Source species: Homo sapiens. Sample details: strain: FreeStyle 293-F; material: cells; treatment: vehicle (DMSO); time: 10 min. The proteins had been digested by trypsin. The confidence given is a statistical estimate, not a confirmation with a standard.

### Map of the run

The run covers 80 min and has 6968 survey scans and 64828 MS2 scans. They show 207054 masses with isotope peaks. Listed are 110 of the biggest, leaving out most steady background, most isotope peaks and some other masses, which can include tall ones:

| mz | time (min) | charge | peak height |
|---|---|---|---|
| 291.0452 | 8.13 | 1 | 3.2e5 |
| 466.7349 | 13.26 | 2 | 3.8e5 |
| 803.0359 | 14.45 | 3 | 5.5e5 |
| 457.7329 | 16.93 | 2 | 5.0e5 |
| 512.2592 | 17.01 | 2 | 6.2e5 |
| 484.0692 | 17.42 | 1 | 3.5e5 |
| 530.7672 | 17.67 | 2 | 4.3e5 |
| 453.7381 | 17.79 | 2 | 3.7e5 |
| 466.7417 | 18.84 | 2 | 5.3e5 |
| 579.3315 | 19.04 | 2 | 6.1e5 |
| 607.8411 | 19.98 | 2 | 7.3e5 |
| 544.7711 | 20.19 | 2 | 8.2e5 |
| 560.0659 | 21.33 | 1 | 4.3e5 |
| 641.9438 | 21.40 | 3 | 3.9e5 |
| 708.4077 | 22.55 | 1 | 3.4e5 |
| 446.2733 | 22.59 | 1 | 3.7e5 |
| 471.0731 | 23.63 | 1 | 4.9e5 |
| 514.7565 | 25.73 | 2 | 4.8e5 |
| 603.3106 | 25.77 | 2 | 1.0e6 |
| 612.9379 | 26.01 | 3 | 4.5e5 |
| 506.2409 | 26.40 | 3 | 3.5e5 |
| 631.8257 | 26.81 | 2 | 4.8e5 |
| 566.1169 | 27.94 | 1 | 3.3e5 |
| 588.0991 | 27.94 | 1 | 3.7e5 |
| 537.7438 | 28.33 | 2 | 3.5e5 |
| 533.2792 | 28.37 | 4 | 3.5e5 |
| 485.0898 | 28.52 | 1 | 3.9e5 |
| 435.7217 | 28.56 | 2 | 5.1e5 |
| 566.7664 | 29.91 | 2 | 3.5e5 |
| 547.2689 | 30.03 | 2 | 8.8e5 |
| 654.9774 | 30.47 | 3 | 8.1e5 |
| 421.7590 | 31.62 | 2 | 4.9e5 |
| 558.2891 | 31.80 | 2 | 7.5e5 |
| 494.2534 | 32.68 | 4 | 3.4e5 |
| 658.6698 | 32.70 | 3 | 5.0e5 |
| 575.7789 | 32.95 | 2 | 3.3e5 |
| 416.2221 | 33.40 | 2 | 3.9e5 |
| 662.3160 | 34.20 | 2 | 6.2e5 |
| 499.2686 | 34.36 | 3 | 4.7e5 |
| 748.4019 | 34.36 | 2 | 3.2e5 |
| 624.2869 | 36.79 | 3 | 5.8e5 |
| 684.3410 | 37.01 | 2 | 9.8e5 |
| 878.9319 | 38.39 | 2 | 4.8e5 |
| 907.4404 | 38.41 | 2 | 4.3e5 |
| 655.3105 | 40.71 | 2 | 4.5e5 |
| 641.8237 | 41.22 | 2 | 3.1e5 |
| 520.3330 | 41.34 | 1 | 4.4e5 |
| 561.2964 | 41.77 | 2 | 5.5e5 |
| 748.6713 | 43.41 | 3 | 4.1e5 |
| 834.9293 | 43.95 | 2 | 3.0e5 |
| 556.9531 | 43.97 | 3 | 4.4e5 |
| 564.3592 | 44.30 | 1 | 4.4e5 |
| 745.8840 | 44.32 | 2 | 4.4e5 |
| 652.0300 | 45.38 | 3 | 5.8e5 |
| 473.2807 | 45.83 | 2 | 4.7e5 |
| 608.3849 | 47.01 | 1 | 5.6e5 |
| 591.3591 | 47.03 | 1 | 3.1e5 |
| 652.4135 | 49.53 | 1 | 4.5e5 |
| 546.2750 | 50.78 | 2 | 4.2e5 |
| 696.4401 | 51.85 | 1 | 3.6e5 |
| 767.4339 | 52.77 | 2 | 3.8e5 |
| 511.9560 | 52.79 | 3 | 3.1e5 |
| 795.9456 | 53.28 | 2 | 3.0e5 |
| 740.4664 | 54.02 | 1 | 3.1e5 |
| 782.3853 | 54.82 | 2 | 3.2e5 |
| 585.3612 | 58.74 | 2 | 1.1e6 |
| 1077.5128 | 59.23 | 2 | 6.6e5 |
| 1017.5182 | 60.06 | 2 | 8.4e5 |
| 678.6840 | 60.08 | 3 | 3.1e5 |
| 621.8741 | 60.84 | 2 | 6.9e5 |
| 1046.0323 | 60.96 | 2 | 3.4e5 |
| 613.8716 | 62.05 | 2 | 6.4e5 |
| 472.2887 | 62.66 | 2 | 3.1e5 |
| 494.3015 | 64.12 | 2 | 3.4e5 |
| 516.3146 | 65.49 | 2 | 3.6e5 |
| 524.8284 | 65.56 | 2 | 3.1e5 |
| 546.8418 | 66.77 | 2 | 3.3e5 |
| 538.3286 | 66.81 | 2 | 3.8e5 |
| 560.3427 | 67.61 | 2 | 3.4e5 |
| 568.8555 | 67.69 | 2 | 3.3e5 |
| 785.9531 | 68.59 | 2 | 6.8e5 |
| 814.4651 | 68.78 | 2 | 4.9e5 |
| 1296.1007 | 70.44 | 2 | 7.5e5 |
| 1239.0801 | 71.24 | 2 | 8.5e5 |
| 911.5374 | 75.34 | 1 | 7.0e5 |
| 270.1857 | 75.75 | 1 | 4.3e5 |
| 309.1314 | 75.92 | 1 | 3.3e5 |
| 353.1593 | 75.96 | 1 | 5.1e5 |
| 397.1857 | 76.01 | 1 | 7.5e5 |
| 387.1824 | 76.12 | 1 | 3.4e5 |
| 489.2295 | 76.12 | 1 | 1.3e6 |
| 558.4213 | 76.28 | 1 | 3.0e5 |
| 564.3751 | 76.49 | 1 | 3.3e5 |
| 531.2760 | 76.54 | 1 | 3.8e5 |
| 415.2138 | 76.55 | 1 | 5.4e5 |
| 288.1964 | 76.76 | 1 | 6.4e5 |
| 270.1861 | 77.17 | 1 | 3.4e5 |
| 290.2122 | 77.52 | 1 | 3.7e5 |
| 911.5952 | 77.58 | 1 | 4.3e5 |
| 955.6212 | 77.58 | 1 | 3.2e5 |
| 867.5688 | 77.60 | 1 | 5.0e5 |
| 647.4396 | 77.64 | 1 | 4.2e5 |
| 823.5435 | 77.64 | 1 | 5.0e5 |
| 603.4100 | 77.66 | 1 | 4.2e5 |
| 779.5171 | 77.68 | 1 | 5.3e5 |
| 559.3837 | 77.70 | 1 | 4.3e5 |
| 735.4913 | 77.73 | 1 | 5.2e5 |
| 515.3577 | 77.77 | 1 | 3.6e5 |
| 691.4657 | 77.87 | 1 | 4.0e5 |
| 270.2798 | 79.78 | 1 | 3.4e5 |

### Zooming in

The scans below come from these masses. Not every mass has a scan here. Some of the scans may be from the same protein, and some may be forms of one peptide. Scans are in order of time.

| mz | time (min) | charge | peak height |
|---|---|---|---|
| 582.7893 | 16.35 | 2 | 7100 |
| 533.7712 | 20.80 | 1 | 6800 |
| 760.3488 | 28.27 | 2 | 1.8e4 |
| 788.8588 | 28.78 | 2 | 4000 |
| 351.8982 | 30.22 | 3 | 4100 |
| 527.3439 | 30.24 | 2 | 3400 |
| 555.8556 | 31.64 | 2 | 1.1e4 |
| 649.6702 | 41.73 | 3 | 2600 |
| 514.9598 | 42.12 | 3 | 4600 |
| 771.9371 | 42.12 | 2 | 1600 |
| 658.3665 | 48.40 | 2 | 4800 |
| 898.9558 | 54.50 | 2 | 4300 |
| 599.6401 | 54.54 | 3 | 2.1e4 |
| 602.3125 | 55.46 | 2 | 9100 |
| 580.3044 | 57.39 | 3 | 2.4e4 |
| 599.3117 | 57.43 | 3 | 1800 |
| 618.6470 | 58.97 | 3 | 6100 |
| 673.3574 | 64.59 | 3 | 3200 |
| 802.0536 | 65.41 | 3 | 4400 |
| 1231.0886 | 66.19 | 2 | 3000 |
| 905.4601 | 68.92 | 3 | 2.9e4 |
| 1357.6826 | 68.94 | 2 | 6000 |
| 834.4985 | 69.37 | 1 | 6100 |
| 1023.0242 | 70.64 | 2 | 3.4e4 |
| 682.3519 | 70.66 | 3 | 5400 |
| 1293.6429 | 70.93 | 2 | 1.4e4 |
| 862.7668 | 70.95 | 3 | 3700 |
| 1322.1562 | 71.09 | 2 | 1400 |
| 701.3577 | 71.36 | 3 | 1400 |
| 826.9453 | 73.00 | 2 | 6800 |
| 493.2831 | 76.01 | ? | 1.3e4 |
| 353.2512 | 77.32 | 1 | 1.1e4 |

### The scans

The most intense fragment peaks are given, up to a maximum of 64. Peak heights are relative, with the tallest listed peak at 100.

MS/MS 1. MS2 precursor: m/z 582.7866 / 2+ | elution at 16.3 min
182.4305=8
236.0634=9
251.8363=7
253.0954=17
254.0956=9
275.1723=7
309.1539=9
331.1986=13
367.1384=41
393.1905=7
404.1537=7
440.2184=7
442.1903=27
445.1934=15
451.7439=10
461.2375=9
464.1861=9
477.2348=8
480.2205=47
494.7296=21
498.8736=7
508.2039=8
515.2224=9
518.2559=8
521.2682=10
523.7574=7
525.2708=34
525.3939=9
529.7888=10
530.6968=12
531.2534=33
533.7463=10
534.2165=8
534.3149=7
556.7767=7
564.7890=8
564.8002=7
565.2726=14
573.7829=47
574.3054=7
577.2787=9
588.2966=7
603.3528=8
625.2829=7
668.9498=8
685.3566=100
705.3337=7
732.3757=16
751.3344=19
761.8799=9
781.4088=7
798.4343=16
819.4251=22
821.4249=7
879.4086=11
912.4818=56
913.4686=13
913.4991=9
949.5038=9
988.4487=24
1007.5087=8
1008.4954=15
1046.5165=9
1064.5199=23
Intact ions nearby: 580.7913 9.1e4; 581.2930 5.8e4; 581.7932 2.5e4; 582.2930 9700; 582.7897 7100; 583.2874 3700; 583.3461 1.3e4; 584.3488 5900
Assigned peaks: 331.1986 -> y(3) +SPK | 588.2966 -> y(5) +QE | 685.3566 -> y(6) +P | 798.4343 -> y(7) +I | 912.4818 -> y(8) +N | 525.2708 -> y(9)^2 +H | 253.0954 -> b(2) +DH | 367.1384 -> b(3) +N | 480.2205 -> b(4) +I | 577.2787 -> b(5) +P | 705.3337 -> b(6) +Q | 781.4088 -> y(7)-NH3 | 573.7829 -> precursor-H2O^2
Interpretation: DHNIPQESPK, probability 0.99
Source protein: a variant or close relative of Myosin-10 (MYH10, P35580)

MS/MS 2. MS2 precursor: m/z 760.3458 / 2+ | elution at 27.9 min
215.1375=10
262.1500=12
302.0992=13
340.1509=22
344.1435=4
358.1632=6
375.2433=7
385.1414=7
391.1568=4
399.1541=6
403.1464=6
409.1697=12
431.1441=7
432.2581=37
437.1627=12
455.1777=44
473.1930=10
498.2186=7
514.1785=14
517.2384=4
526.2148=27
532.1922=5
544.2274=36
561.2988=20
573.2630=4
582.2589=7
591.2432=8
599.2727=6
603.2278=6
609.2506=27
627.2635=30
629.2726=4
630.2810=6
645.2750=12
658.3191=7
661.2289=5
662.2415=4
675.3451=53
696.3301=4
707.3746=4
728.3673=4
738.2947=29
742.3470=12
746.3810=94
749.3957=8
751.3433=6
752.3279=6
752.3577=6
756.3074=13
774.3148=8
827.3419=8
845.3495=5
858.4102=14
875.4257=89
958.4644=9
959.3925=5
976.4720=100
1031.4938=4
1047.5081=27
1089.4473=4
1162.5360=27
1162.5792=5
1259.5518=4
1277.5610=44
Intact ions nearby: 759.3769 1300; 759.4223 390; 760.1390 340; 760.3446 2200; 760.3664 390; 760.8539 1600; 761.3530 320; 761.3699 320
Assigned peaks: 262.1500 -> y(2) +SR | 432.2581 -> y(4) +GL | 561.2988 -> y(5) +E | 675.3451 -> y(6) +N | 746.3810 -> y(7) +A | 875.4257 -> y(8) +E | 976.4720 -> y(9) +T | 1047.5081 -> y(10) +A | 1162.5360 -> y(11) +D | 1277.5610 -> y(12) +D | 358.1632 -> b(3) +ELD | 473.1930 -> b(4) +D | 544.2274 -> b(5) +A | 645.2750 -> b(6) +T | 774.3148 -> b(7) +E | 845.3495 -> b(8) +A | 959.3925 -> b(9) +N | 658.3191 -> y(6)-NH3 | 728.3673 -> y(7)-H2O | 958.4644 -> y(9)-H2O | 573.2630 -> y(11)-NH3^2 | 1259.5518 -> y(12)-H2O | 630.2810 -> y(12)-H2O^2 | 340.1509 -> b(3)-H2O | 455.1777 -> b(4)-H2O | 526.2148 -> b(5)-H2O | 627.2635 -> b(6)-H2O | 756.3074 -> b(7)-H2O | 827.3419 -> b(8)-H2O | 215.1375 -> a(2) | 751.3433 -> precursor-H2O^2 | 302.0992 -> internal-DDA | 344.1435 -> internal-LDD | 403.1464 -> internal-DDAT
Interpretation: ELDDATEANEGLSR, probability 0.99
Source protein: Myosin-10 (MYH10, P35580)

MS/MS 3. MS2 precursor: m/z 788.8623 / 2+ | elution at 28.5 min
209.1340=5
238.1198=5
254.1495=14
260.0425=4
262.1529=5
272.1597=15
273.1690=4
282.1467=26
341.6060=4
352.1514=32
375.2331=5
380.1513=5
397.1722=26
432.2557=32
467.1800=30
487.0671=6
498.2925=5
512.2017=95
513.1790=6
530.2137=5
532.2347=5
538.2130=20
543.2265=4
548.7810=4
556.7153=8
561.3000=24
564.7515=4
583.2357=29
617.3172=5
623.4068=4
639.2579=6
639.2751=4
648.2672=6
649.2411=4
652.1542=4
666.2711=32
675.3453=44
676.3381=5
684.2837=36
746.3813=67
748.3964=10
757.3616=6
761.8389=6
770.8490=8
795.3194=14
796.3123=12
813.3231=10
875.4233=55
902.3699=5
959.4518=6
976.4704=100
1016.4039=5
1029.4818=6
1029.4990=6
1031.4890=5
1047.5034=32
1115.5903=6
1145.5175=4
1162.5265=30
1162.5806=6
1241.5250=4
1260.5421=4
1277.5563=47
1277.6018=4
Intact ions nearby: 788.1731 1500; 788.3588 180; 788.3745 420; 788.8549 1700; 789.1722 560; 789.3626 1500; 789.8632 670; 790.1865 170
Assigned peaks: 262.1529 -> y(2) +SR | 375.2331 -> y(3) +L | 432.2557 -> y(4) +G | 561.3000 -> y(5) +E | 675.3453 -> y(6) +N | 746.3813 -> y(7) +A | 875.4233 -> y(8) +E | 976.4704 -> y(9) +T | 1047.5034 -> y(10) +A | 1162.5265 -> y(11) +D | 1277.5563 -> y(12) +D | 639.2751 -> y(12)^2 | 530.2137 -> b(4) | 902.3699 -> b(8) | 1016.4039 -> b(9) +N | 959.4518 -> y(9)-NH3 | 1029.4990 -> y(10)-H2O | 1145.5175 -> y(11)-NH3 | 1260.5421 -> y(12)-NH3 | 282.1467 -> b(2)-H2O | 397.1722 -> b(3)-H2O | 512.2017 -> b(4)-H2O | 583.2357 -> b(5)-H2O | 684.2837 -> b(6)-H2O | 813.3231 -> b(7)-H2O | 272.1597 -> a(2)
Interpretation: E[Carbamidomethyl]LDDATEANEGLSR, probability 0.35; [Carbamidomethyl]-ELDDATEANEGLSR, probability 0.15; something unlisted, probability 0.50
Same sequence; the site is what is uncertain.
Source protein: Myosin-10 (MYH10, P35580), if the peptide is right

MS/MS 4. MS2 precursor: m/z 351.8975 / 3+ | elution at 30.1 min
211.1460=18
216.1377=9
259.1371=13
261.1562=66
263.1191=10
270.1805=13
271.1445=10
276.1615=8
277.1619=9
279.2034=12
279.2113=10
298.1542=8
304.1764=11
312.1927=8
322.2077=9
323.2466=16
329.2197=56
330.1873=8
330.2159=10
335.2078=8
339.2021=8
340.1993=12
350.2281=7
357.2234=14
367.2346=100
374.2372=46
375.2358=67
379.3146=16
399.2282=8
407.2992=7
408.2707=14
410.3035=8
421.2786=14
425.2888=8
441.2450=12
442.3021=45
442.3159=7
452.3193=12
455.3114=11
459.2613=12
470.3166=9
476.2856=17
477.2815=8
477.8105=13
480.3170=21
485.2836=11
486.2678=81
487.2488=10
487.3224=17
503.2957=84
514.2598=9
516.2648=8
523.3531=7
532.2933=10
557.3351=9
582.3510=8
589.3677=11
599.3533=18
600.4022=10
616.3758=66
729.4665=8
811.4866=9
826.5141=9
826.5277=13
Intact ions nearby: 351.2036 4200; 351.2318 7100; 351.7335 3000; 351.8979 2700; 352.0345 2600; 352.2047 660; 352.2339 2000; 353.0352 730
Assigned peaks: 276.1615 -> y(2) +TR | 375.2358 -> y(3) +V | 503.2957 -> y(4) +Q | 616.3758 -> y(5) +L | 729.4665 -> y(6) +L | 826.5141 -> y(7) +P | 477.8105 -> y(8)^2 +K | 259.1371 -> y(2)-NH3 | 357.2234 -> y(3)-H2O | 485.2836 -> y(4)-H2O | 486.2678 -> y(4)-NH3 | 599.3533 -> y(5)-NH3 | 211.1460 -> b(2)-NH3 | 421.2786 -> b(4)-NH3
Interpretation: VKPLLQVTR, probability 0.99
Source protein: Myosin-10 (MYH10, P35580) (or a close relative)

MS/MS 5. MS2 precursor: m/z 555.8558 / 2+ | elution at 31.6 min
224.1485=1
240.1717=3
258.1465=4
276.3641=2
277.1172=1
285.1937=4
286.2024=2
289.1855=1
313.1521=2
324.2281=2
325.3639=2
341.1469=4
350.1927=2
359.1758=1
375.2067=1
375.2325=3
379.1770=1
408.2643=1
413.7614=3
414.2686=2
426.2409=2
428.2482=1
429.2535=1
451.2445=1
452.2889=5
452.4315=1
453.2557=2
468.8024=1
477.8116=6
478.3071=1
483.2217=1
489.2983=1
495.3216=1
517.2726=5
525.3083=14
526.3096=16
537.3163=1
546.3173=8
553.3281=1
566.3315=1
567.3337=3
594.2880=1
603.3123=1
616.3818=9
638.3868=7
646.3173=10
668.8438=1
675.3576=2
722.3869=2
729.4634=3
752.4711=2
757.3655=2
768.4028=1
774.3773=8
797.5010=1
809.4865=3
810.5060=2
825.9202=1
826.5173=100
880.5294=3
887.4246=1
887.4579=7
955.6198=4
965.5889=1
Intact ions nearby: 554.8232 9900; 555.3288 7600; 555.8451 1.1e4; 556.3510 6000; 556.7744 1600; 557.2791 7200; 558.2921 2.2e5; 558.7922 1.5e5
Against scan 4, this peptide measures about 57.03 Da heavier. Shared peaks include that scan's y(3), y(5), y(6), y(7) and y(8)^2.
Assigned peaks: 375.2325 -> y(3) +VTR | 616.3818 -> y(5) +LQ | 729.4634 -> y(6) +L | 826.5173 -> y(7) +P | 413.7614 -> y(7)^2 | 477.8116 -> y(8)^2 +K | 285.1937 -> b(2) +[Carbamidomethyl]-VK | 495.3216 -> b(4) +PL | 468.8024 -> b(8)^2 | 809.4865 -> y(7)-NH3 | 478.3071 -> b(4)-NH3 | 324.2281 -> internal-PLL | 452.2889 -> internal-PLLQ
Interpretation: [Carbamidomethyl]-VKPLLQVTR, probability 0.85; something unlisted, probability 0.15
Source protein: Myosin-10 (MYH10, P35580) (or a close relative)

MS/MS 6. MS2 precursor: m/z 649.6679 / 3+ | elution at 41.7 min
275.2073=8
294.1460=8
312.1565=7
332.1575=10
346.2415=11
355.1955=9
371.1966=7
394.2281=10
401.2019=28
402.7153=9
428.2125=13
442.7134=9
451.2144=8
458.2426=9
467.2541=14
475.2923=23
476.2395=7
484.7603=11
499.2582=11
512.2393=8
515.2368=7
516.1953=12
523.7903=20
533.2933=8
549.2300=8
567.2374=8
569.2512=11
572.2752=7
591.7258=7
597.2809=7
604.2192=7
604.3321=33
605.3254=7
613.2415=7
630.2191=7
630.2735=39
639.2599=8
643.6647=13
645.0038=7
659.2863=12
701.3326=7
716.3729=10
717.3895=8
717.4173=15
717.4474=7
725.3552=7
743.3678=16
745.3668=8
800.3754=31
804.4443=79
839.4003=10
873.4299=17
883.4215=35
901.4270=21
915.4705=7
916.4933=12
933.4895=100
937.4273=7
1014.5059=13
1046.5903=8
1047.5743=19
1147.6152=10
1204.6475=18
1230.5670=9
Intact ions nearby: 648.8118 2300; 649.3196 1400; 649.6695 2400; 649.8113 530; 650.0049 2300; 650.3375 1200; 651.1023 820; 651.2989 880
Assigned peaks: 275.2073 -> y(2) +KK | 346.2415 -> y(3) +A | 475.2923 -> y(4) +E | 604.3321 -> y(5) +E | 717.4173 -> y(6) +L | 804.4443 -> y(7) +S | 933.4895 -> y(8) +E | 467.2541 -> y(8)^2 | 1046.5903 -> y(9) +I | 523.7903 -> y(9)^2 | 1147.6152 -> y(10) +T | 1204.6475 -> y(11) +G | 515.2368 -> b(4) | 630.2735 -> b(5) +D | 743.3678 -> b(6) +L | 800.3754 -> b(7) +G | 901.4270 -> b(8) +T | 451.2144 -> b(8)^2 | 1014.5059 -> b(9) +I | 572.2752 -> b(10)^2 +E | 1230.5670 -> b(11) +S | 915.4705 -> y(8)-H2O | 458.2426 -> y(8)-H2O^2 | 613.2415 -> b(5)-NH3 | 725.3552 -> b(6)-H2O | 883.4215 -> b(8)-H2O | 873.4299 -> a(8) | 643.6647 -> precursor-H2O^3 | 401.2019 -> internal-GTIE
Interpretation: [Carbamidomethyl]-KVDDDLGTIESLEEAKK, probability 0.65; something unlisted, probability 0.35
Source protein: Myosin-10 (MYH10, P35580), if the peptide is right

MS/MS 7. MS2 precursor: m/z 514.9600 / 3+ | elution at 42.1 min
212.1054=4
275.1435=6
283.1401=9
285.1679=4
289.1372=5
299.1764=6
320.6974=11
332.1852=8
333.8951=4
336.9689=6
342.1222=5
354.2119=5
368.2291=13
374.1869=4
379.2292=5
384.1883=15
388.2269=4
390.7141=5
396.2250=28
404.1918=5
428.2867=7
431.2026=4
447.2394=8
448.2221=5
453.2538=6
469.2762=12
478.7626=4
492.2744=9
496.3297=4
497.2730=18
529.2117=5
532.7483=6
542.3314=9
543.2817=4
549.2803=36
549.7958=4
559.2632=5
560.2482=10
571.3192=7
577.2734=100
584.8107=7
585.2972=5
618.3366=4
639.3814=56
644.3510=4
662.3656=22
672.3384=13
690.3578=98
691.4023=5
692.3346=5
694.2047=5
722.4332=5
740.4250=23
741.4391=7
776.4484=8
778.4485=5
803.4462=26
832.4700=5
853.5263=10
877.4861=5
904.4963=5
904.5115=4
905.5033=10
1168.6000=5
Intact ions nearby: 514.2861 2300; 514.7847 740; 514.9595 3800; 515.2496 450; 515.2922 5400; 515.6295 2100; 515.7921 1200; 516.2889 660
Assigned peaks: 428.2867 -> y(4) | 542.3314 -> y(5) +N | 639.3814 -> y(6) +P | 740.4250 -> y(7) +T | 853.5263 -> y(8) +L | 285.1679 -> b(2) +QR | 448.2221 -> b(3) +Y | 577.2734 -> b(4) +E | 289.1372 -> b(4)^2 | 690.3578 -> b(5) +I | 803.4462 -> b(6) +L | 904.4963 -> b(7) +T | 722.4332 -> y(7)-H2O | 431.2026 -> b(3)-NH3 | 559.2632 -> b(4)-H2O | 560.2482 -> b(4)-NH3 | 672.3384 -> b(5)-H2O | 492.2744 -> b(8)-H2O^2 | 549.2803 -> b(9)-H2O^2 | 1168.6000 -> b(10)-H2O | 584.8107 -> b(10)-H2O^2 | 585.2972 -> b(10)-NH3^2 | 662.3656 -> a(5) | 212.1054 -> internal-PN | 283.1401 -> internal-PNA | 384.1883 -> internal-TPNA | 396.2250 -> internal-PNAI
Interpretation: QRYEILTPNAIPK, probability 0.99
Source protein: Myosin-10 (MYH10, P35580) (or a close relative)

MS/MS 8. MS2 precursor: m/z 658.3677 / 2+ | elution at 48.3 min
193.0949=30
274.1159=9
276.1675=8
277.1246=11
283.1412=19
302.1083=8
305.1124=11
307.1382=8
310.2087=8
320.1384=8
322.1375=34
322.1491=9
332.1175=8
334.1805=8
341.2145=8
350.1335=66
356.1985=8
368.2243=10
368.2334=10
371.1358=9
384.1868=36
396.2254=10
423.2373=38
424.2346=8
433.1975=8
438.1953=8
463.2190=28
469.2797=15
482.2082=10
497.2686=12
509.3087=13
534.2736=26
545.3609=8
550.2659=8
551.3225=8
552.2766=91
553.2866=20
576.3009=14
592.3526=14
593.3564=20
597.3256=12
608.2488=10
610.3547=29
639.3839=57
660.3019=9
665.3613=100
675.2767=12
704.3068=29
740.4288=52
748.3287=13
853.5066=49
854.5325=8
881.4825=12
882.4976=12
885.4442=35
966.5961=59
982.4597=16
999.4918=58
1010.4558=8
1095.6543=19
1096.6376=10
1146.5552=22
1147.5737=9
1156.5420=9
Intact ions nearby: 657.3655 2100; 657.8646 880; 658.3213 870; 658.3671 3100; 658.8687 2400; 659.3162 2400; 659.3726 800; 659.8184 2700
Against scan 7, the neutral mass is about 227.14 Da lighter. Shared peaks include that scan's y(6), y(7) and y(8). Moved by the same mass: scan 7's b(4) to 350.1335 (b(2) here), b(5) to 463.2190 (b(3) here), b(6) to 576.3009 (b(4) here).
Assigned peaks: 639.3839 -> y(6) | 740.4288 -> y(7) +T | 853.5066 -> y(8) +L | 966.5961 -> y(9) +I | 350.1335 -> b(2) +[Carbamidomethyl]-YE | 463.2190 -> b(3) +I | 576.3009 -> b(4) +L | 193.0949 -> a(1) | 322.1375 -> a(2) | 283.1412 -> internal-PNA | 384.1868 -> internal-TPNA | 396.2254 -> internal-PNAI
Interpretation: [Carbamidomethyl]-YEILTPNAIPK, probability 0.70; something unlisted, probability 0.30
Source protein: Myosin-10 (MYH10, P35580) (or a close relative), if the peptide is right

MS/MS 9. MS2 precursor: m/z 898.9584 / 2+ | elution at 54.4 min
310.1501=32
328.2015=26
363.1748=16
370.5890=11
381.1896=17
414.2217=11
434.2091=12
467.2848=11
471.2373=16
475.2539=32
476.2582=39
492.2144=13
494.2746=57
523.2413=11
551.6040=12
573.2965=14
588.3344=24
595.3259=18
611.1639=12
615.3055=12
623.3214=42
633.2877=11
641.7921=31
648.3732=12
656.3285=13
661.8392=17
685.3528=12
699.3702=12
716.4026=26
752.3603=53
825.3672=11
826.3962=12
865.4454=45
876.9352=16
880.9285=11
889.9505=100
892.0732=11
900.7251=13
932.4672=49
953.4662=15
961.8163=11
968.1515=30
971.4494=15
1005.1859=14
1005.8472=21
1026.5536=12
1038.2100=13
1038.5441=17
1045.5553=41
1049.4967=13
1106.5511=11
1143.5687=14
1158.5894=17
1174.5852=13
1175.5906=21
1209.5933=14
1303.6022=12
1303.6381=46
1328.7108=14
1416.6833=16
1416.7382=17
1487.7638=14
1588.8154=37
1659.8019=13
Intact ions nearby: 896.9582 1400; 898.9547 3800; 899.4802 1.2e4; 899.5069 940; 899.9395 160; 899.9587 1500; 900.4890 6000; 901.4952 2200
Assigned peaks: 475.2539 -> y(4) | 588.3344 -> y(5) +L | 716.4026 -> y(6) +Q | 932.4672 -> y(8) +SE | 1045.5553 -> y(9) +L | 1174.5852 -> y(10) +E | 1303.6381 -> y(11) +E | 1416.7382 -> y(12) +L | 1487.7638 -> y(13) +A | 1588.8154 -> y(14) +T | 310.1501 -> b(3) +HAT | 381.1896 -> b(4) +A | 494.2746 -> b(5) +L | 623.3214 -> b(6) +E | 752.3603 -> b(7) +E | 865.4454 -> b(8) +L | 1209.5933 -> b(11) +SEQ | 661.8392 -> b(12)^2 +L | 328.2015 -> y(3)-H2O | 699.3702 -> y(6)-NH3 | 363.1748 -> b(4)-H2O | 476.2582 -> b(5)-H2O | 595.3259 -> a(6) | 889.9505 -> precursor-H2O^2
Interpretation: HATALEELSEQLEQAK, probability 0.99
Source protein: Myosin-10 (MYH10, P35580)

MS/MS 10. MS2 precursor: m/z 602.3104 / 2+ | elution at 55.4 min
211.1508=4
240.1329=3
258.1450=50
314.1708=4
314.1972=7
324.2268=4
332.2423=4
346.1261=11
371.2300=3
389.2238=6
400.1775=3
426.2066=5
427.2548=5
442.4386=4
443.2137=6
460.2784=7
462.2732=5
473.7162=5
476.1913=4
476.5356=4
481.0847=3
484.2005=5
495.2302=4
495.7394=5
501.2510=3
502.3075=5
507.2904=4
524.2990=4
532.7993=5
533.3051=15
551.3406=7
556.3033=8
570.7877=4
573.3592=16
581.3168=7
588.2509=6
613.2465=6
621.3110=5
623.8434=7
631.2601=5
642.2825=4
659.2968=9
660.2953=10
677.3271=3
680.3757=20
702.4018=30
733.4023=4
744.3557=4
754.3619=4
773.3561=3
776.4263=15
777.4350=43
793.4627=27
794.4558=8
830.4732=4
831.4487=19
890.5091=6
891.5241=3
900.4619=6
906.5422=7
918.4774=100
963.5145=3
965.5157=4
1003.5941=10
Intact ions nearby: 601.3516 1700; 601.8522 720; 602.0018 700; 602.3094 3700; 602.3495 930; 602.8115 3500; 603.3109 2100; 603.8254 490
Assigned peaks: 460.2784 -> y(4) | 573.3592 -> y(5) +L | 702.4018 -> y(6) +E | 831.4487 -> y(7) +E | 918.4774 -> y(8) +S | 631.2601 -> b(5) | 744.3557 -> b(6) +L | 900.4619 -> y(8)-H2O | 484.2005 -> b(4)-H2O | 613.2465 -> b(5)-H2O | 258.1450 -> a(2) | 314.1708 -> internal-LEA | 346.1261 -> internal-SEE | 427.2548 -> internal-LEAL | 443.2137 -> internal-ELEA
Interpretation: [Carbamidomethyl]-DLSEELEALK, probability 0.60; D[Carbamidomethyl]LSEELEALK, probability 0.05; something unlisted, probability 0.35
Same sequence; the site is what is uncertain.
Source protein: Myosin-10 (MYH10, P35580), if the peptide is right

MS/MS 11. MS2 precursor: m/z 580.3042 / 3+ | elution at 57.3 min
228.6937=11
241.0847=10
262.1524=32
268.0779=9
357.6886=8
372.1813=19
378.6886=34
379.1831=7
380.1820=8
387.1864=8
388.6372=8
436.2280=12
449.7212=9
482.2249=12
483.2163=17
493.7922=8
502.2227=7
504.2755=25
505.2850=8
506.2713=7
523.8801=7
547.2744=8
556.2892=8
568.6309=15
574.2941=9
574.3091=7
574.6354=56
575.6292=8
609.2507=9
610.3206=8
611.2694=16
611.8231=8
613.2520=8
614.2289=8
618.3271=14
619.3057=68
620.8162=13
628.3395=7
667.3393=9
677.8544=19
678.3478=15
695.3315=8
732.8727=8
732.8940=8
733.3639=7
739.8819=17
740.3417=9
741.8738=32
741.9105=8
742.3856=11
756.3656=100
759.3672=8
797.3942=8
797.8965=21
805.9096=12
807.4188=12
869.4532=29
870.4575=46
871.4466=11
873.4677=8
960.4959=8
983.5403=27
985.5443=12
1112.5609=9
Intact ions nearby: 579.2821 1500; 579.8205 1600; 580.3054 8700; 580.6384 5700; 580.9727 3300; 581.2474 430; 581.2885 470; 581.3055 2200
Assigned peaks: 262.1524 -> y(2) +SR | 504.2755 -> y(4) +LE | 619.3057 -> y(5) +D | 756.3656 -> y(6) +H | 378.6886 -> y(6)^2 | 869.4532 -> y(7) +L | 556.2892 -> y(9)^2 +EI | 620.8162 -> y(10)^2 +E | 741.8738 -> y(12)^2 +EL | 805.9096 -> y(13)^2 +Q | 628.3395 -> b(5) | 379.1831 -> b(6)^2 +E | 870.4575 -> b(7) +I | 983.5403 -> b(8) +L | 618.3271 -> b(10)^2 +HD | 732.8727 -> y(12)-H2O^2 | 733.3639 -> y(12)-NH3^2 | 797.3942 -> y(13)-NH3^2 | 610.3206 -> b(5)-H2O | 740.3417 -> b(6)-NH3 | 574.2941 -> precursor-H2O^3 | 574.6354 -> precursor-NH3^3
Interpretation: KQELEEILHDLESR, probability 0.99
Source protein: Myosin-10 (MYH10, P35580)

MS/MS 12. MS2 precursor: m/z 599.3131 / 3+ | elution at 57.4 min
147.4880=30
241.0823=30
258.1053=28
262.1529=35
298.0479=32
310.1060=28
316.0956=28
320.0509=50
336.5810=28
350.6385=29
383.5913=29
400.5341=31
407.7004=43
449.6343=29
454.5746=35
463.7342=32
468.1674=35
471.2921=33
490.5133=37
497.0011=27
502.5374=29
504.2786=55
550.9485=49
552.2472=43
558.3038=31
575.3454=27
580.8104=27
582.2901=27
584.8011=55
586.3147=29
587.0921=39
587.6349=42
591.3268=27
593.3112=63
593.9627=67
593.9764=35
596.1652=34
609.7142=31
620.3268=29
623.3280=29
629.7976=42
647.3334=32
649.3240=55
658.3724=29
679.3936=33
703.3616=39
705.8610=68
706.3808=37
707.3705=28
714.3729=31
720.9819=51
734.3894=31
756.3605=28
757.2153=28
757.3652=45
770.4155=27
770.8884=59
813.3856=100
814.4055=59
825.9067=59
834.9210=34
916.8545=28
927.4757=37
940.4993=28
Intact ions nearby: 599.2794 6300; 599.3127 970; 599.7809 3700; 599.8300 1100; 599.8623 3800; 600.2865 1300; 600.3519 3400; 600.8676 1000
Assigned peaks: 262.1529 -> y(2) +SR | 504.2786 -> y(4) +LE | 813.3856 -> y(6) +H[Carbamidomethyl]D | 463.7342 -> y(7)^2 +L | 584.8011 -> y(9)^2 +EI | 649.3240 -> y(10)^2 +E | 705.8610 -> y(11)^2 +L | 757.3652 -> b(6) | 703.3616 -> b(11)^2 | 825.9067 -> y(13)-NH3^2 | 580.8104 -> b(9)-NH3^2 | 593.3112 -> precursor-H2O^3
Interpretation: KQELEEILH[Carbamidomethyl]DLESR, probability 0.35; KQELEE[Carbamidomethyl]ILHDLESR, probability 0.25; KQELEEILHD[Carbamidomethyl]LESR, probability 0.10; something unlisted, probability 0.30
Same sequence; the site is what is uncertain.
Source protein: Myosin-10 (MYH10, P35580), if the peptide is right

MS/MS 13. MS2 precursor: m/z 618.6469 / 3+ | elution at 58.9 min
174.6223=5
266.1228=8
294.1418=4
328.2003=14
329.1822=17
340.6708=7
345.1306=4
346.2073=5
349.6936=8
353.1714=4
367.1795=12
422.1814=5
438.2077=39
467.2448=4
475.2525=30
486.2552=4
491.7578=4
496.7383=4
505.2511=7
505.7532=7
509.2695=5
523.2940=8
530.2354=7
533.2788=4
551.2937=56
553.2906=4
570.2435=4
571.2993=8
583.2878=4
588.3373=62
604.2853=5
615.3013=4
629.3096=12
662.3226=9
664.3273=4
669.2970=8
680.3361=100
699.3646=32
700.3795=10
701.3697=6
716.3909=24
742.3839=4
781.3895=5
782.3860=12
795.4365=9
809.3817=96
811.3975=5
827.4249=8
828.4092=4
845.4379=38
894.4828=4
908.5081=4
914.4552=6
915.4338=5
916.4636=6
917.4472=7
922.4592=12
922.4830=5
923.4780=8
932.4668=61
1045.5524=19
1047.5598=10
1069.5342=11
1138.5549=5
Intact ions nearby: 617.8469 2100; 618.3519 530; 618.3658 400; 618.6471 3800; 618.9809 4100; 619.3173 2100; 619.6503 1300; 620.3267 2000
Assigned peaks: 346.2073 -> y(3) +QAK | 475.2525 -> y(4) +E | 588.3373 -> y(5) +L | 716.3909 -> y(6) +Q | 845.4379 -> y(7) +E | 932.4668 -> y(8) +S | 1045.5524 -> y(9) +L | 266.1228 -> b(2) +[Carbamidomethyl]-HA | 367.1795 -> b(3) +T | 438.2077 -> b(4) +A | 551.2937 -> b(5) +L | 680.3361 -> b(6) +E | 340.6708 -> b(6)^2 | 809.3817 -> b(7) +E | 922.4592 -> b(8) +L | 505.2511 -> b(9)^2 +S | 1138.5549 -> b(10) +E | 328.2003 -> y(3)-H2O | 329.1822 -> y(3)-NH3 | 571.2993 -> y(5)-NH3 | 699.3646 -> y(6)-NH3 | 349.6936 -> y(6)-H2O^2 | 827.4249 -> y(7)-H2O | 828.4092 -> y(7)-NH3 | 914.4552 -> y(8)-H2O | 915.4338 -> y(8)-NH3 | 533.2788 -> b(5)-H2O | 662.3226 -> b(6)-H2O | 781.3895 -> a(7) | 505.7532 -> b(9)^2+i
Interpretation: [Carbamidomethyl]-HATALEELSEQLEQAK, probability 0.50; H[Carbamidomethyl]ATALEELSEQLEQAK, probability 0.20; something unlisted, probability 0.30
Same sequence; the site is what is uncertain.
Source protein: Myosin-10 (MYH10, P35580), if the peptide is right

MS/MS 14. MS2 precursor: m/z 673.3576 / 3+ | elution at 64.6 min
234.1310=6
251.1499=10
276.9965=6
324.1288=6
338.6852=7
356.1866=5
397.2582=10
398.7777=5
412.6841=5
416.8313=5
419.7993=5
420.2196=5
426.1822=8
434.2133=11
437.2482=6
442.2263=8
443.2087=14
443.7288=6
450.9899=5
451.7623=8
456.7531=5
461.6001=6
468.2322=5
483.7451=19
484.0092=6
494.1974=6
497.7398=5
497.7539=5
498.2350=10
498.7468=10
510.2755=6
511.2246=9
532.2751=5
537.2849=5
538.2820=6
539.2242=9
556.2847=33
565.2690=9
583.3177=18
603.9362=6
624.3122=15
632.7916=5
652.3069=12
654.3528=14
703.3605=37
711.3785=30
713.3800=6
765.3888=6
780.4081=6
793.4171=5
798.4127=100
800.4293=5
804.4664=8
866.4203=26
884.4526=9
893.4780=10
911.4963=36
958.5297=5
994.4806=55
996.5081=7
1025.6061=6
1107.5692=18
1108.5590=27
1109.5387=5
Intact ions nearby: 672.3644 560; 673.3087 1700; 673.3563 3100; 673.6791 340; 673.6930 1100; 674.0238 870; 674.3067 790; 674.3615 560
Assigned peaks: 397.2582 -> y(3) +HLK | 583.3177 -> y(5) +GE | 654.3528 -> y(6) +A | 711.3785 -> y(7) +G | 356.1866 -> y(7)^2 | 798.4127 -> y(8) +S | 911.4963 -> y(9) +L | 443.2087 -> b(3) +[Carbamidomethyl]-TFH | 556.2847 -> b(4) +I | 703.3605 -> b(5) +F | 866.4203 -> b(6) +Y | 994.4806 -> b(7) +Q | 497.7398 -> b(7)^2 | 1107.5692 -> b(8) +L | 780.4081 -> y(8)-H2O | 893.4780 -> y(9)-H2O | 538.2820 -> b(4)-H2O | 251.1499 -> internal-HI | 324.1288 -> internal-GEH
Interpretation: [Carbamidomethyl]-TFHIFYQLLSGAGEHLK, probability 0.50; TFH[Carbamidomethyl]IFYQLLSGAGEHLK, probability 0.20; something unlisted, probability 0.30
Same sequence; the site is what is uncertain.
Source protein: Myosin-10 (MYH10, P35580), if the peptide is right

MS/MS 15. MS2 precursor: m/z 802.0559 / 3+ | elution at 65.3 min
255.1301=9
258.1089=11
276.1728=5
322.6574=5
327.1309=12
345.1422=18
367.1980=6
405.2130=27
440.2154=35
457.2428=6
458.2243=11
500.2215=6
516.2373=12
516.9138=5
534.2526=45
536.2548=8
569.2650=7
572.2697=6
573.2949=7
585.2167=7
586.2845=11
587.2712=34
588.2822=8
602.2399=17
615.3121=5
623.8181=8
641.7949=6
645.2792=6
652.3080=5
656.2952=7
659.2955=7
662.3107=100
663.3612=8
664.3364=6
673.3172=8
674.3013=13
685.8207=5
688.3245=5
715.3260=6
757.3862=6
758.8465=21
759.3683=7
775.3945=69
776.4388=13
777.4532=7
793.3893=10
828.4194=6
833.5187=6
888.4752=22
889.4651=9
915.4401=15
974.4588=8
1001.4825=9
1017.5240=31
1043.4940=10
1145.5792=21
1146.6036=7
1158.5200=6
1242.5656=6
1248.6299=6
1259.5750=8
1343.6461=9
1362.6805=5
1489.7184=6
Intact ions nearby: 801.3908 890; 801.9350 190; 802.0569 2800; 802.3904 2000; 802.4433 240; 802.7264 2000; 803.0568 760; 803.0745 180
Assigned peaks: 405.2130 -> y(3) +ETR | 534.2526 -> y(4) +E | 662.3107 -> y(5) +Q | 775.3945 -> y(6) +L | 888.4752 -> y(7) +L | 1017.5240 -> y(8) +E | 1145.5792 -> y(9) +Q | 573.2949 -> y(9)^2 | 623.8181 -> y(10)^2 +T | 1489.7184 -> y(12) +QD | 258.1089 -> b(3) +DAA | 345.1422 -> b(4) +S | 458.2243 -> b(5) +L | 587.2712 -> b(6) +E | 674.3013 -> b(7) +S | 915.4401 -> b(9) +QL | 1043.4940 -> b(10) +Q | 1158.5200 -> b(11) +D | 1259.5750 -> b(12) +T | 516.2373 -> y(4)-H2O | 645.2792 -> y(5)-NH3 | 322.6574 -> y(5)-H2O^2 | 757.3862 -> y(6)-H2O | 615.3121 -> y(10)-NH3^2 | 1343.6461 -> y(11)-H2O | 793.3893 -> y(13)-NH3^2 | 327.1309 -> b(4)-H2O | 440.2154 -> b(5)-H2O | 656.2952 -> b(7)-H2O | 457.2428 -> internal-SQLQ
Interpretation: DAASLESQLQDTQELLQEETR, probability 0.99
Source protein: Myosin-10 (MYH10, P35580)

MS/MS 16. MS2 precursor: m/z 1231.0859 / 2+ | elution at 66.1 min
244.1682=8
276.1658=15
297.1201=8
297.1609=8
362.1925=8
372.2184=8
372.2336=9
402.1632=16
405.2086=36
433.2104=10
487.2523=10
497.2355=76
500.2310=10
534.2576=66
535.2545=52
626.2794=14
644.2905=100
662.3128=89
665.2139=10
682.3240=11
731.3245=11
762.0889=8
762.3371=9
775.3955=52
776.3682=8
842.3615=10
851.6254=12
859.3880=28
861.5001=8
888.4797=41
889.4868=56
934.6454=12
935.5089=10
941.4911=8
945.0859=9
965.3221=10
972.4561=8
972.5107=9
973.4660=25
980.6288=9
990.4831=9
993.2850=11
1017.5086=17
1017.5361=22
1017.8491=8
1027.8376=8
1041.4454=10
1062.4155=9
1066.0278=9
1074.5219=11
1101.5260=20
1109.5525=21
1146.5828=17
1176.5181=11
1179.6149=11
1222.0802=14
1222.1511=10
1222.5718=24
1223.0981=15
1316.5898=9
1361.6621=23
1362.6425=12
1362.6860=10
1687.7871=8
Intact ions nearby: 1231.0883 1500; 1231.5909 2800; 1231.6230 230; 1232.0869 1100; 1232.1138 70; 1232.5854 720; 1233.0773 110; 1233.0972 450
Compared with scan 15, this peptide measures about 57.01 Da heavier. The peaks in common include scan 15's y(3), y(4), y(5), y(6), y(7) and y(8). Shifted by that mass: scan 15's b(4) to 402.1632, b(6) to 644.2905, b(7) to 731.3245, b(9) to 972.4561, b(12) to 1316.5898.
Assigned peaks: 276.1658 -> y(2) +TR | 405.2086 -> y(3) +E | 534.2576 -> y(4) +E | 662.3128 -> y(5) +Q | 775.3955 -> y(6) +L | 888.4797 -> y(7) +L | 1017.5086 -> y(8) +E | 1361.6621 -> y(11) +DTQ | 1109.5525 -> y(19)^2 | 402.1632 -> b(4) | 644.2905 -> b(6) +LE | 731.3245 -> b(7) +S | 859.3880 -> b(8) +Q | 972.4561 -> b(9) +L | 1316.5898 -> b(12) +QDT | 297.1201 -> b(3)-H2O | 497.2355 -> b(5)-H2O | 626.2794 -> b(6)-H2O | 842.3615 -> b(8)-NH3 | 1222.0802 -> precursor-H2O^2 | 1222.5718 -> precursor-NH3^2
Interpretation: [Carbamidomethyl]-DAASLESQLQDTQELLQEETR, probability 0.70; something unlisted, probability 0.30
Source protein: Myosin-10 (MYH10, P35580), if the peptide is right

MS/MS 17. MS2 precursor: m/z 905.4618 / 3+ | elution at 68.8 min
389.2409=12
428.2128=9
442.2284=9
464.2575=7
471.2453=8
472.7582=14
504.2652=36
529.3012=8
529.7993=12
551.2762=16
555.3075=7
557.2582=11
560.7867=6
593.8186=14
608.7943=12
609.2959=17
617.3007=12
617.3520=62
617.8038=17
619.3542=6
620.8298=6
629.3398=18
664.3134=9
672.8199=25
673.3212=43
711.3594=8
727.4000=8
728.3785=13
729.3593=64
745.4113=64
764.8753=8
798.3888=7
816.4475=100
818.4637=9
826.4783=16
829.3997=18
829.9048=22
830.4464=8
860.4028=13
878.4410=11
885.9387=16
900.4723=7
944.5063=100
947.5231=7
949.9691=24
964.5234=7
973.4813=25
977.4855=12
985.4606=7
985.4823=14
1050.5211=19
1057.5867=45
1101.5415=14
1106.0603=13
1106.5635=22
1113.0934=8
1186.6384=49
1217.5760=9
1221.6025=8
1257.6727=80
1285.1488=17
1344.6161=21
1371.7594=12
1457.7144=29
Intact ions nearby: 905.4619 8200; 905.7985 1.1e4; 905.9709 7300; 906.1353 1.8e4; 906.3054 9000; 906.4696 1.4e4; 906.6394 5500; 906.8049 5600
Assigned peaks: 389.2409 -> y(3) +ELK | 504.2652 -> y(4) +D | 617.3520 -> y(5) +I | 745.4113 -> y(6) +Q | 816.4475 -> y(7) +A | 944.5063 -> y(8) +Q | 472.7582 -> y(8)^2 | 1057.5867 -> y(9) +L | 529.3012 -> y(9)^2 | 1186.6384 -> y(10) +E | 593.8186 -> y(10)^2 | 1257.6727 -> y(11) +A | 629.3398 -> y(11)^2 | 860.4028 -> b(8) | 973.4813 -> b(9) +L | 1101.5415 -> b(10) +Q | 551.2762 -> b(10)^2 | 608.7943 -> b(11)^2 +D | 1344.6161 -> b(12) +Q | 672.8199 -> b(12)^2 | 1457.7144 -> b(13) +I | 729.3593 -> b(13)^2 | 764.8753 -> b(14)^2 +A | 829.3997 -> b(15)^2 +E | 885.9387 -> b(16)^2 +L | 949.9691 -> b(17)^2 +Q | 985.4823 -> b(18)^2 +A | 1106.0603 -> b(20)^2 +QI | 727.4000 -> y(6)-H2O | 728.3785 -> y(6)-NH3 | 620.8298 -> y(11)-NH3^2 | 1285.1488 -> y(23)-NH3^2 | 664.3134 -> b(12)-NH3^2 | 428.2128 -> internal-DQIA | 442.2284 -> internal-QIAE | 471.2453 -> internal-IDEL | 609.2959 -> b(11)^2+i | 829.9048 -> b(15)^2+i | 1106.5635 -> b(20)^2+i
Interpretation: KLDGETTDLQDQIAELQAQIDELK, probability 0.99
Source protein: Myosin-10 (MYH10, P35580)

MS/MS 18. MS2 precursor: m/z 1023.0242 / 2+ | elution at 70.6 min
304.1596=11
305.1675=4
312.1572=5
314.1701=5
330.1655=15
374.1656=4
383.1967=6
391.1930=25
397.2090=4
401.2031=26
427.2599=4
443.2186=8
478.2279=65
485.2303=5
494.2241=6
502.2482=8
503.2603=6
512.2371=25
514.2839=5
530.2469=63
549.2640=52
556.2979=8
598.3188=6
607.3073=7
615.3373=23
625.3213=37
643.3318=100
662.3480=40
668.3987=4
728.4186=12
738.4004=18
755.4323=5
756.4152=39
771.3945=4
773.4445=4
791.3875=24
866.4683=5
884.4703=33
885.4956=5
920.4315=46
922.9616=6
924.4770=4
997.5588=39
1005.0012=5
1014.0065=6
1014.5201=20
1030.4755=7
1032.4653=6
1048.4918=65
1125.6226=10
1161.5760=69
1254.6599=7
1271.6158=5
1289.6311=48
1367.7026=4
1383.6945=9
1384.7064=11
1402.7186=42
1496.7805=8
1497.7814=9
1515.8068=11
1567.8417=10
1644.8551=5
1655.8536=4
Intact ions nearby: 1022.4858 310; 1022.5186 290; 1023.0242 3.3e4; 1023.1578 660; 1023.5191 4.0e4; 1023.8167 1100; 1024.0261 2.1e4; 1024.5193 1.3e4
Assigned peaks: 304.1596 -> y(2) +ER | 391.1930 -> y(3) +S | 478.2279 -> y(4) +S | 549.2640 -> y(5) +A | 662.3480 -> y(6) +L | 791.3875 -> y(7) +E | 920.4315 -> y(8) +E | 1048.4918 -> y(9) +Q | 1161.5760 -> y(10) +L | 1289.6311 -> y(11) +Q | 1402.7186 -> y(12) +L | 1515.8068 -> y(13) +I | 1644.8551 -> y(14) +E | 922.9616 -> y(16)^2 +EA | 330.1655 -> b(3) +SLE | 401.2031 -> b(4) +A | 530.2469 -> b(5) +E | 643.3318 -> b(6) +I | 756.4152 -> b(7) +L | 884.4703 -> b(8) +Q | 997.5588 -> b(9) +L | 1125.6226 -> b(10) +Q | 1254.6599 -> b(11) +E | 1383.6945 -> b(12) +E | 1496.7805 -> b(13) +L | 1567.8417 -> b(14) +A | 374.1656 -> y(3)-NH3 | 1030.4755 -> y(9)-H2O | 1271.6158 -> y(11)-H2O | 1384.7064 -> y(12)-H2O | 1497.7814 -> y(13)-H2O | 312.1572 -> b(3)-H2O | 383.1967 -> b(4)-H2O | 512.2371 -> b(5)-H2O | 625.3213 -> b(6)-H2O | 738.4004 -> b(7)-H2O | 866.4683 -> b(8)-H2O | 502.2482 -> a(5) | 615.3373 -> a(6) | 728.4186 -> a(7) | 1014.0065 -> precursor-H2O^2 | 1014.5201 -> precursor-NH3^2 | 314.1701 -> internal-LEA
Interpretation: SLEAEILQLQEELASSER, probability 0.99
Source protein: Myosin-10 (MYH10, P35580)

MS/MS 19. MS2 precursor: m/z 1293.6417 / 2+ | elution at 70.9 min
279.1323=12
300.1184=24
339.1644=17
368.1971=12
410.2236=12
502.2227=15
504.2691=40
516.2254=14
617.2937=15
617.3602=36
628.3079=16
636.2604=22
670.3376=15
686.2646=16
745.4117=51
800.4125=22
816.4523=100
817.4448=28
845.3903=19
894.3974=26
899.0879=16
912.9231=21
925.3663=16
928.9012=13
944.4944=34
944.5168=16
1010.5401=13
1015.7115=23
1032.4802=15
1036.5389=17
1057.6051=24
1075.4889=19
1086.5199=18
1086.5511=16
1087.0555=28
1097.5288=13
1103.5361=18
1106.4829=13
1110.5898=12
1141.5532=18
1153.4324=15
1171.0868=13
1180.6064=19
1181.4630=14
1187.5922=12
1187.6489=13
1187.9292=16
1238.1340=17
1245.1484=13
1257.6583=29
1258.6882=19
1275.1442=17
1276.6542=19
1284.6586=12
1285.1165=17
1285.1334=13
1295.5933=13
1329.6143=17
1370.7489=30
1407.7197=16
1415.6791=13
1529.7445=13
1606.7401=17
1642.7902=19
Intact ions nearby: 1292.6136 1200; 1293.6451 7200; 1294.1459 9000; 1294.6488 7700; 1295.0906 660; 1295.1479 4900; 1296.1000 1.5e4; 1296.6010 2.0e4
Relative to scan 17, this peptide measures about 128.09 Da lighter. Recurring here: that scan's y(4), y(5), y(6), y(7), y(8), y(9) and y(11). Moved by the same mass: scan 17's b(9) to 845.3903 (b(8) here), b(13) to 1329.6143 (b(12) here).
Assigned peaks: 504.2691 -> y(4) | 617.3602 -> y(5) +I | 745.4117 -> y(6) +Q | 816.4523 -> y(7) +A | 944.4944 -> y(8) +Q | 1057.6051 -> y(9) +L | 1257.6583 -> y(11) +AE | 1370.7489 -> y(12) +I | 1086.5511 -> y(19)^2 | 516.2254 -> b(5) | 845.3903 -> b(8) +TDL | 1329.6143 -> b(12) | 1642.7902 -> b(15) +AEL | 1171.0868 -> y(21)-NH3^2 | 1284.6586 -> precursor-H2O^2 | 1285.1334 -> precursor-NH3^2 | 1087.0555 -> y(19)^2+i
Interpretation: LDGETTDLQDQIAELQAQIDELK, probability 0.99
Source protein: Myosin-10 (MYH10, P35580)

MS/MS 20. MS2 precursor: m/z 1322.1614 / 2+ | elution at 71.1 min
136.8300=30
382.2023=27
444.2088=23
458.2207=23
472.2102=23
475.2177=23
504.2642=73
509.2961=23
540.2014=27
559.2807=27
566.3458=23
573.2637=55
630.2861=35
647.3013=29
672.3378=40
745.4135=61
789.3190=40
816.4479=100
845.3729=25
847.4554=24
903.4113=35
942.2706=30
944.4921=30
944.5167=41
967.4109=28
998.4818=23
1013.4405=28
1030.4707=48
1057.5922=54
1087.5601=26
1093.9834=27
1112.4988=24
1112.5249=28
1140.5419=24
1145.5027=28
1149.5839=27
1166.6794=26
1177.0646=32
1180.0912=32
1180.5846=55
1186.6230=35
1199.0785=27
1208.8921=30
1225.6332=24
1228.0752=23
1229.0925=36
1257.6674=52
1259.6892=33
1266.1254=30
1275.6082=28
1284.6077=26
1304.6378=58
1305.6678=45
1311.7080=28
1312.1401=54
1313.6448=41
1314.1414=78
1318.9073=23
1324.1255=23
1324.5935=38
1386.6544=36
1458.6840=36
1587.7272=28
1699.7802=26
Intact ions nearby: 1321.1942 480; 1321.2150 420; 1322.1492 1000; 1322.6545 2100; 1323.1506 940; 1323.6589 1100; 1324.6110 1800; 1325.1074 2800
Relative to scan 19, this peptide measures about 57.04 Da heavier. Recurring here: scan 19's y(4), y(6), y(7), y(9) and y(11). Moved by the same mass: scan 19's b(12) to 1386.6544.
Assigned peaks: 504.2642 -> y(4) | 745.4135 -> y(6) +QI | 816.4479 -> y(7) +A | 944.5167 -> y(8) +Q | 1057.5922 -> y(9) +L | 1186.6230 -> y(10) +E | 1257.6674 -> y(11) +A | 472.2102 -> b(4) | 789.3190 -> b(7) +TTD | 1030.4707 -> b(9) +LQ | 1145.5027 -> b(10) +D | 1386.6544 -> b(12) +QI | 1699.7802 -> b(15) +AEL | 1228.0752 -> y(22)-H2O^2 | 1013.4405 -> b(9)-NH3 | 444.2088 -> a(4) | 1313.6448 -> precursor-NH3^2 | 1314.1414 -> precursor-NH3^2+i
Interpretation: [Carbamidomethyl]-LDGETTDLQDQIAELQAQIDELK, probability 0.65; something unlisted, probability 0.35
Source protein: Myosin-10 (MYH10, P35580), if the peptide is right

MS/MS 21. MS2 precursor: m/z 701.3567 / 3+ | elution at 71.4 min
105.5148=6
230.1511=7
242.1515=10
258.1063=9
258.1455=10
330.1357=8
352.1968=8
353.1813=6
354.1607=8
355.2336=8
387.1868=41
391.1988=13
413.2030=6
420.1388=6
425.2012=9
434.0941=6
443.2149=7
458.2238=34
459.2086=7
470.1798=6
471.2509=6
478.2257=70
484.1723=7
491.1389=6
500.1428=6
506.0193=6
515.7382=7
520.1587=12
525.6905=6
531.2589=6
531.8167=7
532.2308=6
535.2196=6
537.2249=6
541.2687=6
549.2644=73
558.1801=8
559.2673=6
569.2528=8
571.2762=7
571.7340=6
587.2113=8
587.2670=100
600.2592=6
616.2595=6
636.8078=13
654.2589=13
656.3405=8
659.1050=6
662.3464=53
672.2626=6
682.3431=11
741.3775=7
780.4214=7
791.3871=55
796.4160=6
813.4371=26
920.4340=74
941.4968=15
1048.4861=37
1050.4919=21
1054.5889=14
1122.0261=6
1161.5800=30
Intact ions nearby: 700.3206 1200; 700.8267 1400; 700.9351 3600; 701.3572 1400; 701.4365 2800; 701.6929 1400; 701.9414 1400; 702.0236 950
Compared with scan 18, the neutral mass is about 57.01 Da heavier. The peaks in common include that scan's y(3), y(4), y(5), y(6), y(7), y(8), y(9) and y(10). Shifted by that mass: that scan's b(3) to 387.1868, b(4) to 458.2238, b(5) to 587.2670, b(7) to 813.4371, b(8) to 941.4968.
Assigned peaks: 391.1988 -> y(3) +SER | 478.2257 -> y(4) +S | 549.2644 -> y(5) +A | 662.3464 -> y(6) +L | 791.3871 -> y(7) +E | 920.4340 -> y(8) +E | 1048.4861 -> y(9) +Q | 1161.5800 -> y(10) +L | 258.1455 -> b(2) +[Carbamidomethyl]-SL | 387.1868 -> b(3) +E | 458.2238 -> b(4) +A | 587.2670 -> b(5) +E | 813.4371 -> b(7) +IL | 941.4968 -> b(8) +Q | 1054.5889 -> b(9) +L | 531.2589 -> y(5)-H2O | 532.2308 -> y(5)-NH3 | 515.7382 -> y(9)-H2O^2 | 636.8078 -> y(11)-NH3^2 | 569.2528 -> b(5)-H2O | 682.3431 -> b(6)-H2O | 230.1511 -> a(2) | 242.1515 -> internal-LQ | 355.2336 -> internal-ILQ | 443.2149 -> internal-LEAE
Interpretation: [Carbamidomethyl]-SLEAEILQLQEELASSER, probability 0.70; something unlisted, probability 0.30
Source protein: Myosin-10 (MYH10, P35580), if the peptide is right

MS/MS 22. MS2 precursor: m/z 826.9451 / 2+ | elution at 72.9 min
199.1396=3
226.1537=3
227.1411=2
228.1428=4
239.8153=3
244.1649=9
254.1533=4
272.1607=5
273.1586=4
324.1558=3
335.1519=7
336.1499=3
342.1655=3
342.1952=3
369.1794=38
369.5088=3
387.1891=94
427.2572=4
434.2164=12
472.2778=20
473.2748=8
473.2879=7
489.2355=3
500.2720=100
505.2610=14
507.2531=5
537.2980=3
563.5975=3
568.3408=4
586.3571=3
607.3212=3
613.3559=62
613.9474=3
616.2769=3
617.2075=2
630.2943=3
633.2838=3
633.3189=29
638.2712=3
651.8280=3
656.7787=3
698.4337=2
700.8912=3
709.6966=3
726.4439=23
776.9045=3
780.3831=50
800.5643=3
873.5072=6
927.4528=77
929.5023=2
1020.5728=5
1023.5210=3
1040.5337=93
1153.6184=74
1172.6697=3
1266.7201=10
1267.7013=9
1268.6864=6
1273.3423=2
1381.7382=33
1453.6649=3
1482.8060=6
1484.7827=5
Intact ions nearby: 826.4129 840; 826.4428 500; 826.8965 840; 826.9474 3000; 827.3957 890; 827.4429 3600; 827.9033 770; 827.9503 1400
Assigned peaks: 335.1519 -> y(2) +C[Carbamidomethyl]R | 434.2164 -> y(3) +V | 505.2610 -> y(4) +A | 633.3189 -> y(5) +Q | 780.3831 -> y(6) +F | 927.4528 -> y(7) +F | 1040.5337 -> y(8) +I | 1153.6184 -> y(9) +I | 1266.7201 -> y(10) +I | 1381.7382 -> y(11) +D | 1482.8060 -> y(12) +T | 272.1607 -> b(2) +[Carbamidomethyl]-IT | 387.1891 -> b(3) +D | 500.2720 -> b(4) +I | 613.3559 -> b(5) +I | 726.4439 -> b(6) +I | 873.5072 -> b(7) +F | 1020.5728 -> b(8) +F | 616.2769 -> y(5)-NH3 | 1023.5210 -> y(8)-NH3 | 254.1533 -> b(2)-H2O | 369.1794 -> b(3)-H2O | 244.1649 -> a(2) | 472.2778 -> a(4)
Interpretation: [Carbamidomethyl]-ITDIIIFFQAVC[Carbamidomethyl]R, probability 0.90
Source protein: Myosin-10 (MYH10, P35580)

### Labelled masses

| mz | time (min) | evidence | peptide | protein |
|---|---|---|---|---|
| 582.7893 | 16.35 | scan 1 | DHNIPQESPK | a variant or close relative of MYH10 |
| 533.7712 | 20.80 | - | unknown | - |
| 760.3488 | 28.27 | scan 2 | ELDDATEANEGLSR | MYH10 |
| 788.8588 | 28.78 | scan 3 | E[Carbamidomethyl]LDDATEANEGLSR (only a guess) | MYH10, if the peptide is right |
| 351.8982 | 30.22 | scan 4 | VKPLLQVTR | MYH10 (or a close relative) |
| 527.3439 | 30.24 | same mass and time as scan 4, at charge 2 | VKPLLQVTR | MYH10 (or a close relative) |
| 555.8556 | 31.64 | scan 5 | [Carbamidomethyl]-VKPLLQVTR | MYH10 (or a close relative) |
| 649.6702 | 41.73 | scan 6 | [Carbamidomethyl]-KVDDDLGTIESLEEAKK (uncertain) | MYH10, if the peptide is right |
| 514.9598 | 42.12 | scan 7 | QRYEILTPNAIPK | MYH10 (or a close relative) |
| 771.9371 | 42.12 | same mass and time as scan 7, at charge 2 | QRYEILTPNAIPK | MYH10 (or a close relative) |
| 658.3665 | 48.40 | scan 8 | [Carbamidomethyl]-YEILTPNAIPK (uncertain) | MYH10 (or a close relative), if the peptide is right |
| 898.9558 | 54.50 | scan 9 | HATALEELSEQLEQAK | MYH10 |
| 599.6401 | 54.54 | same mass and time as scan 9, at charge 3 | HATALEELSEQLEQAK | MYH10 |
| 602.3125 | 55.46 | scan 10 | [Carbamidomethyl]-DLSEELEALK (uncertain) | MYH10, if the peptide is right |
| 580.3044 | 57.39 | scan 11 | KQELEEILHDLESR | MYH10 |
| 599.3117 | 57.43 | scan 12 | KQELEEILH[Carbamidomethyl]DLESR (only a guess) | MYH10, if the peptide is right |
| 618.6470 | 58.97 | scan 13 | [Carbamidomethyl]-HATALEELSEQLEQAK (only a guess) | MYH10, if the peptide is right |
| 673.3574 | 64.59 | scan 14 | [Carbamidomethyl]-TFHIFYQLLSGAGEHLK (uncertain) | MYH10, if the peptide is right |
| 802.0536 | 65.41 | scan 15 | DAASLESQLQDTQELLQEETR | MYH10 |
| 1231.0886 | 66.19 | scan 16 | [Carbamidomethyl]-DAASLESQLQDTQELLQEETR (uncertain) | MYH10, if the peptide is right |
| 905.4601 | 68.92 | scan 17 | KLDGETTDLQDQIAELQAQIDELK | MYH10 |
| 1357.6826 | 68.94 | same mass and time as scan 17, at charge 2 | KLDGETTDLQDQIAELQAQIDELK | MYH10 |
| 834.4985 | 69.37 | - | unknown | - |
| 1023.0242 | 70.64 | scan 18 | SLEAEILQLQEELASSER | MYH10 |
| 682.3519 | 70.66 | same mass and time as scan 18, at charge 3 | SLEAEILQLQEELASSER | MYH10 |
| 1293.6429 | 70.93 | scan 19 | LDGETTDLQDQIAELQAQIDELK | MYH10 |
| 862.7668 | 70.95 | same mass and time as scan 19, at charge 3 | LDGETTDLQDQIAELQAQIDELK | MYH10 |
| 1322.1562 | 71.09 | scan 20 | [Carbamidomethyl]-LDGETTDLQDQIAELQAQIDELK (uncertain) | MYH10, if the peptide is right |
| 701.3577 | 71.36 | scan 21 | [Carbamidomethyl]-SLEAEILQLQEELASSER (uncertain) | MYH10, if the peptide is right |
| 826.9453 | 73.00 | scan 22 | [Carbamidomethyl]-ITDIIIFFQAVC[Carbamidomethyl]R | MYH10 |
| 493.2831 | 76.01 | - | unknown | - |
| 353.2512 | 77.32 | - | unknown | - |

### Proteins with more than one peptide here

- Scans 1, 2, 4, 5, 7, 9, 11, 15, 17, 18, 19 and 22: 11 peptides of Myosin-10 (MYH10, P35580) or of its close relatives. Scans 3, 6, 8, 10, 12, 13, 14, 16, 20 and 21 may belong here too.